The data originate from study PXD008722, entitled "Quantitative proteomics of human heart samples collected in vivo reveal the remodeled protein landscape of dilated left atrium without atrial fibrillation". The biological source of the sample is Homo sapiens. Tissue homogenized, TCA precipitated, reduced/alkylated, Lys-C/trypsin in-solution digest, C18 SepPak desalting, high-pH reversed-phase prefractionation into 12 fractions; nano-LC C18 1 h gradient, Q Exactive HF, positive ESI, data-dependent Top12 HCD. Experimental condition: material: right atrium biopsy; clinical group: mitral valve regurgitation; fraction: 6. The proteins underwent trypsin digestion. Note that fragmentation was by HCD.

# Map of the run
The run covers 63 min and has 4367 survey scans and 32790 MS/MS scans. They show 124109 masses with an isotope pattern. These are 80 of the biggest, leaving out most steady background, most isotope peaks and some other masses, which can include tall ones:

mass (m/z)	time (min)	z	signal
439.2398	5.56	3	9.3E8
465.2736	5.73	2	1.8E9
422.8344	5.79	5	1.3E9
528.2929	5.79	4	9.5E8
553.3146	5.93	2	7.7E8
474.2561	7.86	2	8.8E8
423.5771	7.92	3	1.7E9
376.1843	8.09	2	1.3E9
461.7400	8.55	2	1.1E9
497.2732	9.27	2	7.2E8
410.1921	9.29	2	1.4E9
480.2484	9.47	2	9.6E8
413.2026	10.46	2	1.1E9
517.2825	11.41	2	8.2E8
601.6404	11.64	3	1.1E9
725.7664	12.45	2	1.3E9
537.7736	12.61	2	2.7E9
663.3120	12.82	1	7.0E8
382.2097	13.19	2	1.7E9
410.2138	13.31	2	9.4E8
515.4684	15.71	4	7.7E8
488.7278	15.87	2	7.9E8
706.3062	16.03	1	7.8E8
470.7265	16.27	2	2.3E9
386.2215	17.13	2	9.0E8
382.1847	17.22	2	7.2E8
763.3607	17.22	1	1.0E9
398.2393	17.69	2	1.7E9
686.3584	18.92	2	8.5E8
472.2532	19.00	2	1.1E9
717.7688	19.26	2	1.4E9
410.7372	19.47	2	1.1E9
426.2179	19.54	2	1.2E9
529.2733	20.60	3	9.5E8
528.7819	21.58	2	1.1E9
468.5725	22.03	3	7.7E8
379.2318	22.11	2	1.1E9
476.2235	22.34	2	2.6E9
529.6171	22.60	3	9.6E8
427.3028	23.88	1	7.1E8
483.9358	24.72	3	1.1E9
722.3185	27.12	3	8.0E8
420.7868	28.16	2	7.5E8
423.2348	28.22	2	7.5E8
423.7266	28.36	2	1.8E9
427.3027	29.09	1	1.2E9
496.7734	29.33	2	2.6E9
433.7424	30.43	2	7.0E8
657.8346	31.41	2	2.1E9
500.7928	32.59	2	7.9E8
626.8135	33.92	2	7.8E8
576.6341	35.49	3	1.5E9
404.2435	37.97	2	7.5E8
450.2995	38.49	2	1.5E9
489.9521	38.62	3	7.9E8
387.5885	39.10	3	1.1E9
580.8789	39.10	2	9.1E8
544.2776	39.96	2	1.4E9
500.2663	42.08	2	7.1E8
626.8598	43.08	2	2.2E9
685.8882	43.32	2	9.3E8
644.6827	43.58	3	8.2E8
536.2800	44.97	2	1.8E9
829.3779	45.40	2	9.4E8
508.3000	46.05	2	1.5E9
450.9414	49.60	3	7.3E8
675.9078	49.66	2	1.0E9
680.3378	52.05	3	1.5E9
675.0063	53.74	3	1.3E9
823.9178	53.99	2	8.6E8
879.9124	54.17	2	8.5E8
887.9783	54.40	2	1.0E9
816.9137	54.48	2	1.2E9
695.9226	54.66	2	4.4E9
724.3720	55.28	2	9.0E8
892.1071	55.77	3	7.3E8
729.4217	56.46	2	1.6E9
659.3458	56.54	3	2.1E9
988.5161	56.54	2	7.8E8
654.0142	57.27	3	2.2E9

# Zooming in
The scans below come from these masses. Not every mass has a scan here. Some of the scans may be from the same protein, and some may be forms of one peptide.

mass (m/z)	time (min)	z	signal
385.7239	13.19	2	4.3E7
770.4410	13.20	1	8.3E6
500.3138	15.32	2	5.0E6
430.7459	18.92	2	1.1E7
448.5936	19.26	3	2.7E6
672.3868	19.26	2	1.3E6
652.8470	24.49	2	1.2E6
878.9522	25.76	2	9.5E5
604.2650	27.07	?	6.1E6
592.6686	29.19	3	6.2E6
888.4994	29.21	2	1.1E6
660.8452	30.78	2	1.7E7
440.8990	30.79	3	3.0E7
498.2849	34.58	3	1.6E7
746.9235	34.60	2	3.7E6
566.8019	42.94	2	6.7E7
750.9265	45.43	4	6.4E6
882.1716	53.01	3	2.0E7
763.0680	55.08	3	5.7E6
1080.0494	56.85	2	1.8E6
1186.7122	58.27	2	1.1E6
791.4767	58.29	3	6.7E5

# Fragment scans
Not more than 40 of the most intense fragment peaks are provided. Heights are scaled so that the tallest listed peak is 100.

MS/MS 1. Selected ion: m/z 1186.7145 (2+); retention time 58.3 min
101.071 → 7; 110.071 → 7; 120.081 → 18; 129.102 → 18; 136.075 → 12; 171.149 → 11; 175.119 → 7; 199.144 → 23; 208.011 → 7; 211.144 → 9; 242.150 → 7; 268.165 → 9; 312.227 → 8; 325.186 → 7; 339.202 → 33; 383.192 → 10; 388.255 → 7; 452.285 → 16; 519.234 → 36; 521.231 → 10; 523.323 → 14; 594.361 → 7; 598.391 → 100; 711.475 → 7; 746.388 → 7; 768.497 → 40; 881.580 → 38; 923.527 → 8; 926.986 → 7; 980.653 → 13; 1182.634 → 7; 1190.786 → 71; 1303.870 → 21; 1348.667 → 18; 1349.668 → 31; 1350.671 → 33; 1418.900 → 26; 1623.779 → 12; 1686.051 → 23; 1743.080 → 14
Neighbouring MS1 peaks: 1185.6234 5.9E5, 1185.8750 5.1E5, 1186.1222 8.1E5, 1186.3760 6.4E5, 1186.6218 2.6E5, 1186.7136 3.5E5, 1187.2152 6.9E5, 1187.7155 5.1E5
Likeliest peptide: VVLSSGSGPGLDLPLVLGLPLQLK [0.99]
Protein: Sex hormone-binding globulin (SHBG, P04278)
Fragment ions:
y5: 598.39
y11: 1190.79
y7: 768.50
y8: 881.58
int PLQ: 339.20
y13: 1418.90
y16: 1686.05
b2: 199.14
y12: 1303.87
y1-H2O: 129.10
int LPLQ: 452.29
y17: 1743.08
y9: 980.65
a2: 171.15
int PGLD: 383.19
int PGL: 268.17
int LP: 211.14
b3: 312.23
b13: 1182.63
int LQ: 242.15
y6: 711.48
imm. Q: 101.07
int GPGL: 325.19
y3: 388.26

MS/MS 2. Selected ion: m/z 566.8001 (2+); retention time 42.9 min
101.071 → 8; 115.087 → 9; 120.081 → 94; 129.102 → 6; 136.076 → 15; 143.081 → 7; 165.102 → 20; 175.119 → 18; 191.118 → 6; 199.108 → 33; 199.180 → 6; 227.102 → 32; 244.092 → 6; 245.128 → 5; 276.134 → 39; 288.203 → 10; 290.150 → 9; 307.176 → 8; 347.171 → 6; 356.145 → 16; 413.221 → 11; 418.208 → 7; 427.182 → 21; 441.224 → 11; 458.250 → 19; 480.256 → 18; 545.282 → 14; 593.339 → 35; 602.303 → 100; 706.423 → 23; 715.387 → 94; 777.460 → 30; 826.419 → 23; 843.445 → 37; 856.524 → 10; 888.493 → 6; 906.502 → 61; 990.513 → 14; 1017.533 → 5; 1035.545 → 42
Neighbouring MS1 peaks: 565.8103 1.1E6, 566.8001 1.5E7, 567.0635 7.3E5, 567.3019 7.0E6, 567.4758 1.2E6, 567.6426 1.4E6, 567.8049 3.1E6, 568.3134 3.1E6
Likeliest peptide: AAFQLGSPWR [0.99]
Protein: Aldehyde dehydrogenase, mitochondrial (ALDH2, P05091)
Fragment ions:
y5: 602.30
imm. F: 120.08
y6: 715.39
int FQ: 276.13
y7: 843.45
y7-NH3: 826.42
y3: 458.25
y1: 175.12
y4: 545.28
y8: 990.51
y3-NH3: 441.22
y7-H2O++: 413.22
a2: 115.09
b3: 290.15
imm. Q: 101.07
b2: 143.08
b4: 418.21
int AFQ: 347.17

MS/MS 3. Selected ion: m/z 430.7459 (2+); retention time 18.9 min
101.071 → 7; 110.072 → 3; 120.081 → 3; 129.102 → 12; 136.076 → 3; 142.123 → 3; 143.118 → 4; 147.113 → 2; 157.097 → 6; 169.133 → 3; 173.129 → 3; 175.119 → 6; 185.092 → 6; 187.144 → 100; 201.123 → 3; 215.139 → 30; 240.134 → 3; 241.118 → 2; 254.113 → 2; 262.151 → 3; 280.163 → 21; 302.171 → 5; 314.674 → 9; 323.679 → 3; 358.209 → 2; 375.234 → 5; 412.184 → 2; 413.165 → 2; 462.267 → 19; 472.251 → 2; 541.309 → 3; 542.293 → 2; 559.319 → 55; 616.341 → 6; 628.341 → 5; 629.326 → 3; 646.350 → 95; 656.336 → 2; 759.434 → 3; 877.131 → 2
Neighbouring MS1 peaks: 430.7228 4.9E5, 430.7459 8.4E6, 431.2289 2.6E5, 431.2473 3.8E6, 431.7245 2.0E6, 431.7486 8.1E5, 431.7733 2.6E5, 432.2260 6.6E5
Likeliest peptide: TISQAVNK [0.60]
Protein: Nck-associated protein 1 (NCKAP1, Q9Y2A7), if the peptide is right
Fragment ions:
a2: 187.14
y6: 646.35
y5: 559.32
b2: 215.14
y5++: 280.16
y1-H2O: 129.10
y6-H2O++: 314.67
imm. Q: 101.07
y6-H2O: 628.34
b3: 302.17
y6-NH3: 629.33
y6++: 323.68
int IS: 201.12
y7: 759.43
int IS-CO: 173.13
y5-NH3: 542.29
y1: 147.11

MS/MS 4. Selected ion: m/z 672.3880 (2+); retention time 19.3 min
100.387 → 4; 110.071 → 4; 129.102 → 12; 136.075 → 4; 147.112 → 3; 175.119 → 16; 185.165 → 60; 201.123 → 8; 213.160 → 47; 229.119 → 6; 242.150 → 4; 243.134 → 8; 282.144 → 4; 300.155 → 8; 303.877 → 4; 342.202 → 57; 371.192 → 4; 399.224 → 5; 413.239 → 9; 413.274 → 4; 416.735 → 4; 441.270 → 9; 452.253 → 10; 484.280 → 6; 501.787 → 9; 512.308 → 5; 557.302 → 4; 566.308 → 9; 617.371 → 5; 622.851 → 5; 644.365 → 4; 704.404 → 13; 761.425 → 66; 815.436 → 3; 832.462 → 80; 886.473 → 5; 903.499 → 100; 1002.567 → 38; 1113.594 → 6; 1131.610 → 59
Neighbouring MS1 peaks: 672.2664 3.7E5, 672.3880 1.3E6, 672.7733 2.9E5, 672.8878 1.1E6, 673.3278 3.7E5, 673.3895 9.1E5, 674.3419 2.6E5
Likeliest peptide: VIQ[+0.9840]VAAGSSNLKR [0.99]
Protein: Aldehyde dehydrogenase, mitochondrial (ALDH2, P05091)
Fragment ions:
y9: 903.50
y8: 832.46
y7: 761.43
a2: 185.17
y11: 1131.61
b3: 342.20
b2: 213.16
y10: 1002.57
y1: 175.12
y6: 704.40
y9++: 452.25
b4: 441.27
int IQ[+0.9840]VA: 413.24
y11++: 566.31
y10++: 501.79
int Q[+0.9840]VA: 300.16
int IQ[+0.9840]: 243.13
int Q[+0.9840]V-CO: 201.12
y11-H2O: 1113.59
int Q[+0.9840]V: 229.12
b5: 512.31
y12++: 622.85
y9-NH3: 886.47
y5: 617.37
y8++: 416.74
y11-H2O++: 557.30
a4: 413.27
int VAA: 242.15
int Q[+0.9840]VAA: 371.19
y8-NH3: 815.44

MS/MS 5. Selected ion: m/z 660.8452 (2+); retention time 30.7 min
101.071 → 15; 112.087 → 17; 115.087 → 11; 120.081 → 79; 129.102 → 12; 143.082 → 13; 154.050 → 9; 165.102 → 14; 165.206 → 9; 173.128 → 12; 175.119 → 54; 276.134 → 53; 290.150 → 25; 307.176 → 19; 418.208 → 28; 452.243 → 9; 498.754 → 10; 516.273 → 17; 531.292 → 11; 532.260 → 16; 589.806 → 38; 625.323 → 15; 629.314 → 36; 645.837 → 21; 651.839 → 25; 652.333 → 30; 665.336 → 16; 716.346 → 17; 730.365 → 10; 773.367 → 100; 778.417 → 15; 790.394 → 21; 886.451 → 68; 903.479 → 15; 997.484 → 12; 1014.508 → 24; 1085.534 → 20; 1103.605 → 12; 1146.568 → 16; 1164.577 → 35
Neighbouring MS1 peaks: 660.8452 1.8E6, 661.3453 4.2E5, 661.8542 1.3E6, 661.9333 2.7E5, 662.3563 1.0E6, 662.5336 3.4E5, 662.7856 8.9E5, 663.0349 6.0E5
Against scan 2, the neutral mass is about 188.09 Da heavier. Recurring here: that scan's b2, b3, b4 and y1. Shifted by that mass: scan 2's y5 to 790.39 (y6 here), y6 to 903.48 (y7 here).
Likeliest peptide: AAFQLGSPW[+31.9898]RR [0.90]
Protein: Aldehyde dehydrogenase, mitochondrial (ALDH2, P05091)
Fragment ions:
y6-NH3: 773.37
imm. F: 120.08
y7-NH3: 886.45
y1: 175.12
int FQ: 276.13
y9++: 589.81
y4-NH3: 629.31
prec-NH3++: 652.33
b4: 418.21
b3: 290.15
prec-H2O++: 651.84
y8-NH3: 1014.51
y6: 790.39
y8++: 516.27
y5-NH3: 716.35
imm. R-NH3: 112.09
y3-NH3: 532.26
b10: 1146.57
y7: 903.48
y10++: 625.32
imm. Q: 101.07
b2: 143.08
a2: 115.09
b5: 531.29
y7++: 452.24

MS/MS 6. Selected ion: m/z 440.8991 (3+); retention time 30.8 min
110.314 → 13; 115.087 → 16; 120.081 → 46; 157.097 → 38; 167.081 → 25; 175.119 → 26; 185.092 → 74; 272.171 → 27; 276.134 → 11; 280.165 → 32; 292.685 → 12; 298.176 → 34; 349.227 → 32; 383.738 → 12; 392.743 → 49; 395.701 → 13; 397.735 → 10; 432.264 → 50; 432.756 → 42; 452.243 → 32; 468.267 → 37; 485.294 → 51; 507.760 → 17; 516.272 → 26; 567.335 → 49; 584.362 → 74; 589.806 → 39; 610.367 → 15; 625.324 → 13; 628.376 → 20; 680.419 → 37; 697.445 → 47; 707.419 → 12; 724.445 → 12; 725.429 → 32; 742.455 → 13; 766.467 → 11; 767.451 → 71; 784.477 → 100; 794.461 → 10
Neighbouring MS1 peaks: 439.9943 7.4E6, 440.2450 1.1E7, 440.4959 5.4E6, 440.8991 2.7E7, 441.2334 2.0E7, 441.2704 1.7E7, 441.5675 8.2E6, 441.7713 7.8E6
Same neutral mass as scan 5, at another charge and at about the same time. Recurring here: scan 5's y1, y7++, y8++, y9++ and y10++.
Likeliest peptide: AAFQLGSPW[+31.9898]RR [0.80]
Protein: Aldehyde dehydrogenase, mitochondrial (ALDH2, P05091), if the peptide is right
Fragment ions:
imm. F: 120.08
y9++: 589.81
y7++: 452.24
y1: 175.12
y8++: 516.27
y8-NH3++: 507.76
a2: 115.09
y6++: 395.70
y10++: 625.32

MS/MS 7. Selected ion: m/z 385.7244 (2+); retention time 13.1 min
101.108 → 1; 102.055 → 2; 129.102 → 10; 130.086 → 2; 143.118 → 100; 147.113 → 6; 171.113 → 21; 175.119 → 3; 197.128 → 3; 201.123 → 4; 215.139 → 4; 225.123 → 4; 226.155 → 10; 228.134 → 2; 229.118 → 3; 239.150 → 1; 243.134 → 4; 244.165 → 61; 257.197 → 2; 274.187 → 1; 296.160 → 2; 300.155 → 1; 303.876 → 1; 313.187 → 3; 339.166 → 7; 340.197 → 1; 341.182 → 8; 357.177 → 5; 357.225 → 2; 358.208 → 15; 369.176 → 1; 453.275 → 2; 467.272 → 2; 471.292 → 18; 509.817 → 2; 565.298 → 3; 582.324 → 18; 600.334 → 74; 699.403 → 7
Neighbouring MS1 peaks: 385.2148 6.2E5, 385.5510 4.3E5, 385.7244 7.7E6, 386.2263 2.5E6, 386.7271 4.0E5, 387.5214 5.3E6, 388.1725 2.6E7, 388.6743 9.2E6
Likeliest peptide: AVELNPK [0.99]
Protein: Mitochondrial import receptor subunit TOM70 (TOMM70, O94826)
Fragment ions:
a2: 143.12
y5: 600.33
y2: 244.17
b2: 171.11
y5-H2O: 582.32
y4: 471.29
y3: 358.21
y2-H2O: 226.16
y1-H2O: 129.10
y3-NH3: 341.18
y6: 699.40
int ELN-H2O: 339.17
y1: 147.11
int ELN: 357.18
int VE-CO: 201.12
int EL: 243.13
int EL-CO: 215.14
int EL-H2O: 225.12
int VE: 229.12
y1-NH3: 130.09
imm. E: 102.06
int LN: 228.13
b3: 300.16
y3-H2O: 340.20
imm. K: 101.11

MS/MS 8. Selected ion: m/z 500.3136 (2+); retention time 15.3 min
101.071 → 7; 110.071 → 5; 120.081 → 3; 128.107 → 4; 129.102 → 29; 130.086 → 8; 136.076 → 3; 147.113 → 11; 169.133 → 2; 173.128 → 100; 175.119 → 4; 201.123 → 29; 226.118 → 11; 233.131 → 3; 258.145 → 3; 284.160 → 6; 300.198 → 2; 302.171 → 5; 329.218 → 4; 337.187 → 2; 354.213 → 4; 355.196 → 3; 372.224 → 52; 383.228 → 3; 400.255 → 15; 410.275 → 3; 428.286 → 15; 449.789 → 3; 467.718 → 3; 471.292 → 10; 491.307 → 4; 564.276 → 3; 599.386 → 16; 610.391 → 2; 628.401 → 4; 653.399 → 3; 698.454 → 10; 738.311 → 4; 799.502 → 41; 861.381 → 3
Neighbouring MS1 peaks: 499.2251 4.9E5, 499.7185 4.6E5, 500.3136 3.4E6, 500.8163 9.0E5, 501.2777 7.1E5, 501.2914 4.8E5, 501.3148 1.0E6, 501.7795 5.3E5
Likeliest peptide: TVTVKVPQK [0.99]
Protein: Aldehyde dehydrogenase, mitochondrial (ALDH2, P05091)
Fragment ions:
a2: 173.13
y3: 372.22
y7: 799.50
y1-H2O: 129.10
b2: 201.12
y5: 599.39
int VTVK: 428.29
y7++: 400.26
y1: 147.11
int PQ: 226.12
y4: 471.29
y6: 698.45
y1-NH3: 130.09
imm. Q: 101.07
b3-H2O: 284.16
b3: 302.17
b6: 628.40
prec-H2O++: 491.31
y3-H2O: 354.21
int TVK: 329.22
y8++: 449.79
y2-NH3: 258.15
y3-NH3: 355.20
b4-H2O: 383.23
b6-H2O: 610.39
y5++: 300.20

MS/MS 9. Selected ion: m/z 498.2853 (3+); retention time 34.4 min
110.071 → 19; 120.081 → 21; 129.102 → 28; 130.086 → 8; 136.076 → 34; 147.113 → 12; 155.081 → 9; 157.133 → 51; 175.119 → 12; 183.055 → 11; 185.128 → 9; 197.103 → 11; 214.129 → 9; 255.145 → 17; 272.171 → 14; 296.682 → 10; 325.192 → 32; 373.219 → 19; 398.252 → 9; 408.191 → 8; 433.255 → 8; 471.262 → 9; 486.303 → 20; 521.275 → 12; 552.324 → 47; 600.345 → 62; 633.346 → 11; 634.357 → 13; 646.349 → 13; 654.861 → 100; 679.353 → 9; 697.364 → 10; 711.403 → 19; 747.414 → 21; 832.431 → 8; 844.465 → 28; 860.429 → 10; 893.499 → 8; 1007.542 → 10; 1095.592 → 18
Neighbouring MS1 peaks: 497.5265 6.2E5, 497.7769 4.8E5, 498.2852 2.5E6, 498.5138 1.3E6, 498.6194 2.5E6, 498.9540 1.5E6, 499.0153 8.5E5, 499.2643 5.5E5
Likeliest peptide: ALGRPGPPFNITPR [0.99]
Protein: Dysferlin (DYSF, O75923)
Fragment ions:
y12++: 654.86
y5: 600.35
a2: 157.13
b6: 552.32
b7++: 325.19
y7: 844.47
y6: 747.41
imm. F: 120.08
y4: 486.30
y3: 373.22
y13++: 711.40
y10: 1095.59
y2-NH3: 255.15
y2: 272.17
y12-NH3++: 646.35
y1: 175.12
b10: 1007.54
y8++: 471.26
int GR: 214.13
int PG: 155.08
b2: 185.13
b4: 398.25
b9: 893.50
Probably mixed in: IRYYTYLIM[+15.9949]NK, 3+, precursor 498.60. Ions: y1 147.11, y3 408.19, b3 433.26, y4 521.28, y5 634.36, b5 697.36, b6 860.43

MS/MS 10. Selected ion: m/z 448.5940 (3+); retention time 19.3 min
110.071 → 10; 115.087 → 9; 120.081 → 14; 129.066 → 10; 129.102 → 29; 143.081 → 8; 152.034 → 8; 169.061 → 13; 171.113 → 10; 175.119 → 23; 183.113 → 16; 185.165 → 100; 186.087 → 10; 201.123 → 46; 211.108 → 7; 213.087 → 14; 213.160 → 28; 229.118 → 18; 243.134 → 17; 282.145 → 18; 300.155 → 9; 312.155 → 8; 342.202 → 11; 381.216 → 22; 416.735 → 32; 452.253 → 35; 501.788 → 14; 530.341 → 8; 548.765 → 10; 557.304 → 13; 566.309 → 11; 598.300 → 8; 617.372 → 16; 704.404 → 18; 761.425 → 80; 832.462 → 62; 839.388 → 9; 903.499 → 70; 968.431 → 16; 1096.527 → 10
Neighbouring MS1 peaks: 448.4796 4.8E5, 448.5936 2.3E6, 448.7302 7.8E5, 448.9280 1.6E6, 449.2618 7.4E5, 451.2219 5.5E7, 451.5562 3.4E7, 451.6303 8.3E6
The same neutral mass as scan 4, in a different charge state and at about the same time. Shared peaks include scan 4's y6, y7, y8, y8++, y9, y9++, y10++ and y11++.
Likeliest peptide: VIQ[+0.9840]VAAGSSNLKR [0.99]
Protein: Aldehyde dehydrogenase, mitochondrial (ALDH2, P05091)
Fragment ions:
a2: 185.17
y7: 761.43
y9: 903.50
y8: 832.46
int Q[+0.9840]V-CO: 201.12
y9++: 452.25
y8++: 416.74
b2: 213.16
y1: 175.12
y7++: 381.22
y6: 704.40
int Q[+0.9840]V: 229.12
int IQ[+0.9840]: 243.13
y5: 617.37
y10++: 501.79
y11-H2O++: 557.30
b3: 342.20
y11++: 566.31
int AG: 129.07
int VA: 171.11
int Q[+0.9840]VA: 300.16
int AA-CO: 115.09
y4: 530.34
int AA: 143.08

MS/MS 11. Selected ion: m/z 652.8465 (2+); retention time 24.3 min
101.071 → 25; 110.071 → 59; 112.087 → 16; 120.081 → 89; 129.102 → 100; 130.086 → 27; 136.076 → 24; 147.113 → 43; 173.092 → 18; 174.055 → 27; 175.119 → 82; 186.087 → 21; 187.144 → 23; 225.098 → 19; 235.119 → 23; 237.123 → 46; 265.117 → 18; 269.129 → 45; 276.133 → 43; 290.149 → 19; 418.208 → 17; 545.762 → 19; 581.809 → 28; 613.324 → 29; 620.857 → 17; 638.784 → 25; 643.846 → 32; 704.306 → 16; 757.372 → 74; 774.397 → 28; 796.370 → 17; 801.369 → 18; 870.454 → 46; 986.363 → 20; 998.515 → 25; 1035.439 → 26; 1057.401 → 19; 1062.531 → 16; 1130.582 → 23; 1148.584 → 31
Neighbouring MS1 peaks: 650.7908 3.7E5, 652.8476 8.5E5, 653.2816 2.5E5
Compared with scan 5, the neutral mass is about 16.00 Da lighter. The peaks in common include that scan's b3, b4 and y1. Shifted by that mass, divided by the ion's charge: that scan's b10 to 1130.58, y6 to 774.40, y9++ to 581.81.
Likeliest peptide: AAFQLGSPW[+15.9949]RR [0.70]; AAFQLGSP[+15.9949]WRR [0.05]
Protein: Aldehyde dehydrogenase, mitochondrial (ALDH2, P05091), if the peptide is right
Fragment ions, assuming the first:
imm. F: 120.08
y1: 175.12
y6-NH3: 757.37
y7-NH3: 870.45
prec-H2O++: 643.85
y4-NH3: 613.32
y9++: 581.81
y6: 774.40
imm. Q: 101.07
y8-NH3: 998.52
b10: 1130.58
b3: 290.15
b4: 418.21
imm. R-NH3: 112.09

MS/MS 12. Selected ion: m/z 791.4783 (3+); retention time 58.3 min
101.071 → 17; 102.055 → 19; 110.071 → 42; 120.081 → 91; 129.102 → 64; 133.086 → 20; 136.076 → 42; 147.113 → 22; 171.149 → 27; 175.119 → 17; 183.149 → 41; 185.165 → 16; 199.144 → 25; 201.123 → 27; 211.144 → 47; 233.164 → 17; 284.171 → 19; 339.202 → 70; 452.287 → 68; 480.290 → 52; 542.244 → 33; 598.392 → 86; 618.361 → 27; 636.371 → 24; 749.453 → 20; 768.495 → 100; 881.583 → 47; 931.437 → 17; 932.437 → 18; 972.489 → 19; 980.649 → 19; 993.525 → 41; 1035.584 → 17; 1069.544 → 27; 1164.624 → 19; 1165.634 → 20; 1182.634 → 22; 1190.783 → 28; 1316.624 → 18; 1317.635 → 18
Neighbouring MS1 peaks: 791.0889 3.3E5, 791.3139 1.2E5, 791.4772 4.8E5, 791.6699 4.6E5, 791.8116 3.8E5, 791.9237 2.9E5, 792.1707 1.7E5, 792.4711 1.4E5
The same neutral mass as scan 1, at another charge and at about the same time. Shared peaks include scan 1's b2, b13, y5, y7, y8, y9 and y11.
Likeliest peptide: VVLSSGSGPGLDLPLVLGLPLQLK [0.90]
Protein: Sex hormone-binding globulin (SHBG, P04278)
Fragment ions:
y7: 768.50
y5: 598.39
int PLQ: 339.20
int LPLQ: 452.29
y1-H2O: 129.10
y8: 881.58
y11: 1190.78
b12: 1069.54
a2: 171.15
b2: 199.14
y1: 147.11
b13: 1182.63
b13-H2O 13C: 1165.63
y9: 980.65
b13-H2O: 1164.62
imm. Q: 101.07

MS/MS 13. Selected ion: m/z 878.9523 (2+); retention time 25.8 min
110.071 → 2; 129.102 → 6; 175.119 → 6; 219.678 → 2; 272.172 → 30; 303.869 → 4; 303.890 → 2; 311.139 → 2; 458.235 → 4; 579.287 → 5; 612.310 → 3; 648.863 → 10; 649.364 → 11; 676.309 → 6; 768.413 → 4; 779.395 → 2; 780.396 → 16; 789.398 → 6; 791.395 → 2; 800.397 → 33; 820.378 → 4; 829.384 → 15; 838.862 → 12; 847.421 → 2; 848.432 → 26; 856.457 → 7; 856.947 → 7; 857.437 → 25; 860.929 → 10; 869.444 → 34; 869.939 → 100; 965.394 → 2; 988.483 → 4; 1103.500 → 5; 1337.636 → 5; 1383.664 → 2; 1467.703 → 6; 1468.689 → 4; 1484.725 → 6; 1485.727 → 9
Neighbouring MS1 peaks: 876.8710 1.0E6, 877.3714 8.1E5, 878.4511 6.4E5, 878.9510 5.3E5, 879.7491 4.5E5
Likeliest peptide: YFFTSVSRPGRGEPR with an M+1 precursor [0.85]
Protein: HLA class I histocompatibility antigen, A alpha chain (HLA-A, P04439)
Fragment ions:
prec-NH3++: 869.94
prec-H2O++: 869.44
y2: 272.17
b13 13C: 1485.73
b13: 1484.73
y1: 175.12
b13-NH3: 1467.70
b8: 988.48
y7: 768.41
y4: 458.24
b14++: 791.40
b2: 311.14

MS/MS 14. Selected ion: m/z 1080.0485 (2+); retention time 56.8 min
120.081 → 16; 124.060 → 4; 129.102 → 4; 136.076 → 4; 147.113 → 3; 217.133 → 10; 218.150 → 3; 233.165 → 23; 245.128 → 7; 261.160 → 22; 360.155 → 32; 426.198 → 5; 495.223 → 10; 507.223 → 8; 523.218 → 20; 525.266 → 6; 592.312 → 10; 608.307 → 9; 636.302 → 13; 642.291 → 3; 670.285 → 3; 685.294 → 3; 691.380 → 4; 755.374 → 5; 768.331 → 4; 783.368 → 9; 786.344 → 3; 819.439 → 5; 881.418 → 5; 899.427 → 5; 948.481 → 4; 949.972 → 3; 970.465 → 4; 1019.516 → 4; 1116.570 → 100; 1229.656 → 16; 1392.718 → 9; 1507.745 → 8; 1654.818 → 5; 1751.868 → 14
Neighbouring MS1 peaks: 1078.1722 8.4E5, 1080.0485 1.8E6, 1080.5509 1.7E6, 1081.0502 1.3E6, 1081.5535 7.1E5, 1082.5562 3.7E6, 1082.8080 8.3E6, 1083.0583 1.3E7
Likeliest peptide: FIFPFDYLPAEQVC[+57.0215]TIAK [0.99]
Protein: Dysferlin (DYSF, O75923)
Fragment ions:
y10: 1116.57
int PFD: 360.16
a2: 233.17
b2: 261.16
int PFDY: 523.22
imm. F: 120.08
y11: 1229.66
y15: 1751.87
int PFDYL: 636.30
int FP-CO: 217.13
y5: 592.31
y12: 1392.72
y13: 1507.75
int FPFD: 507.22
int FP: 245.13
int PAEQV: 525.27
int PAEQ: 426.20
y7: 819.44
y14: 1654.82
y1-H2O: 129.10
imm. Y: 136.08
y6: 691.38
y8: 948.48
y9: 1019.52
y16++: 949.97
y2: 218.15
int PAEQVC[+57.0215]: 685.29
y1: 147.11

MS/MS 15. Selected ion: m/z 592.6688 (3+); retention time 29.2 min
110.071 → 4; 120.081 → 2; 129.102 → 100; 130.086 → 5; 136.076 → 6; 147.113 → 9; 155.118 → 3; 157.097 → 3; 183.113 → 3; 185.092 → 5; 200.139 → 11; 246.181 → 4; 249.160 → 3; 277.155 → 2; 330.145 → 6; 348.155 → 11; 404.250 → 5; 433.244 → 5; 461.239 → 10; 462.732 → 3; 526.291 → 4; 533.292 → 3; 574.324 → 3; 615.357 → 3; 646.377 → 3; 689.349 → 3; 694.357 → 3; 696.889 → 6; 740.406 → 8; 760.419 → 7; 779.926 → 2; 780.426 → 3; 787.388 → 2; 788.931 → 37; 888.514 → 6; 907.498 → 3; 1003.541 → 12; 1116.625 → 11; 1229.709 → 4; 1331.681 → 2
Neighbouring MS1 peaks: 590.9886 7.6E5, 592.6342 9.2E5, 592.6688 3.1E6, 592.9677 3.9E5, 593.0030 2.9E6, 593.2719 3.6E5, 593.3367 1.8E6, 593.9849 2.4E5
Likeliest peptide: AKPSYLIDKNLESAVK [0.99]
Protein: Nck-associated protein 1 (NCKAP1, Q9Y2A7)
Fragment ions:
y1-H2O: 129.10
y14++: 788.93
y9: 1003.54
b2: 200.14
y10: 1116.63
int PSY: 348.16
int PSYL: 461.24
y1: 147.11
y13++: 740.41
y7: 760.42
imm. Y: 136.08
y8: 888.51
y12++: 696.89
int PSY-H2O: 330.15
y4: 404.25
y1-NH3: 130.09
int PS: 185.09
y14+++: 526.29
y11: 1229.71
y2: 246.18
int PSYLI: 574.32
int PSYLID: 689.35
b2-NH3: 183.11
y5: 533.29
int PS-CO: 157.10
int YL-CO: 249.16
y11++: 615.36
y6: 646.38
y14-NH3++: 780.43
y14-H2O++: 779.93
int YL: 277.16

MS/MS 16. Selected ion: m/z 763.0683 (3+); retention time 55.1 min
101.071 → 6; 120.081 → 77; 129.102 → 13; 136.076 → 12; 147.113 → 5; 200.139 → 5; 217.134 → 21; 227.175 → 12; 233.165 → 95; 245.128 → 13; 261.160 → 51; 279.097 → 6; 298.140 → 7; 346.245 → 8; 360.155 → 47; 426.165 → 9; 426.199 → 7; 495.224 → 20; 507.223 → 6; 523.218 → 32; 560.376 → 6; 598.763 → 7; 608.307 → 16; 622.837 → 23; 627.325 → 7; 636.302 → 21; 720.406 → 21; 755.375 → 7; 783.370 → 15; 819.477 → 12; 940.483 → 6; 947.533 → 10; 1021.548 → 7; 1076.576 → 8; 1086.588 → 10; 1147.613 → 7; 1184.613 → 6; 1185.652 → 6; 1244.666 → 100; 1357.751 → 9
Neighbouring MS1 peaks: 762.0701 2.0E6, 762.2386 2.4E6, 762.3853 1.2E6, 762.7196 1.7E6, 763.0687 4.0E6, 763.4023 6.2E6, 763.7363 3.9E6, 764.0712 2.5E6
Compared with scan 14, this peptide measures about 128.10 Da heavier. The peaks in common include scan 14's b2 and y1. Moved by the same mass: that scan's y2 to 346.25 (y3 here), y5 to 720.41 (y6 here), y6 to 819.48 (y7 here), y7 to 947.53 (y8 here), y8 to 1076.58 (y9 here).
Likeliest peptide: FIFPFDYLPAEQVC[+57.0215]TIAKK [0.99]
Protein: Dysferlin (DYSF, O75923)
Fragment ions:
y11: 1244.67
a2: 233.17
imm. F: 120.08
b2: 261.16
int PFD: 360.16
int PFDY: 523.22
y11++: 622.84
int FP-CO: 217.13
int PFDYL: 636.30
y6: 720.41
int FP: 245.13
y1-H2O: 129.10
imm. Y: 136.08
y7: 819.48
y8: 947.53
y12: 1357.75
int FDY: 426.17
y9: 1076.58
y3: 346.25
y10: 1147.61
int PAE: 298.14
int PAEQ: 426.20
y16+++: 627.33
y5: 560.38
y16++: 940.48
int FPFD: 507.22
int DY: 279.10
imm. Q: 101.07
y1: 147.11
int AK: 200.14

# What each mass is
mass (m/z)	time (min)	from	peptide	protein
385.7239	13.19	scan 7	AVELNPK	TOMM70
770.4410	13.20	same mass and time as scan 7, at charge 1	AVELNPK	TOMM70
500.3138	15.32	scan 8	TVTVKVPQK	ALDH2
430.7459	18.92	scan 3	TISQAVNK (uncertain)	NCKAP1, if the peptide is right
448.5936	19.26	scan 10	VIQ[+0.9840]VAAGSSNLKR	ALDH2
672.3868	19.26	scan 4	VIQ[+0.9840]VAAGSSNLKR	ALDH2
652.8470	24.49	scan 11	AAFQLGSPW[+15.9949]RR (uncertain)	ALDH2, if the peptide is right
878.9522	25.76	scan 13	YFFTSVSRPGRGEPR with an M+1 precursor	HLA-A
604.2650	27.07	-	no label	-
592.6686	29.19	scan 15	AKPSYLIDKNLESAVK	NCKAP1
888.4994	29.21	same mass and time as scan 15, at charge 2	AKPSYLIDKNLESAVK	NCKAP1
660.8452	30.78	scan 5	AAFQLGSPW[+31.9898]RR	ALDH2
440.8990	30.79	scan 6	AAFQLGSPW[+31.9898]RR (uncertain)	ALDH2, if the peptide is right
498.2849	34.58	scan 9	ALGRPGPPFNITPR	DYSF
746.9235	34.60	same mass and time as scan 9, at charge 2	ALGRPGPPFNITPR	DYSF
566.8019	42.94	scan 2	AAFQLGSPWR	ALDH2
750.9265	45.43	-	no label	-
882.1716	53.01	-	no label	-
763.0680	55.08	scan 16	FIFPFDYLPAEQVC[+57.0215]TIAKK	DYSF
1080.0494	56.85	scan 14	FIFPFDYLPAEQVC[+57.0215]TIAK	DYSF
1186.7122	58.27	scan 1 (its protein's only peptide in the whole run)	VVLSSGSGPGLDLPLVLGLPLQLK	SHBG (rests on one peptide)
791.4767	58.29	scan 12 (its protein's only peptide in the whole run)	VVLSSGSGPGLDLPLVLGLPLQLK	SHBG (rests on one peptide)

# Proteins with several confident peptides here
- Scans 2, 4, 5, 8 and 10: 4 peptides of Aldehyde dehydrogenase, mitochondrial (ALDH2, P05091). These scans cover residues 85-95, 269-281 and 507-515 of its 517 residues. Scans 6 and 11 may belong here too.
- Scans 9, 14 and 16: 3 peptides of Dysferlin (DYSF, O75923). These scans cover residues 1793-1806 and 1871-1889 of its 2080 residues.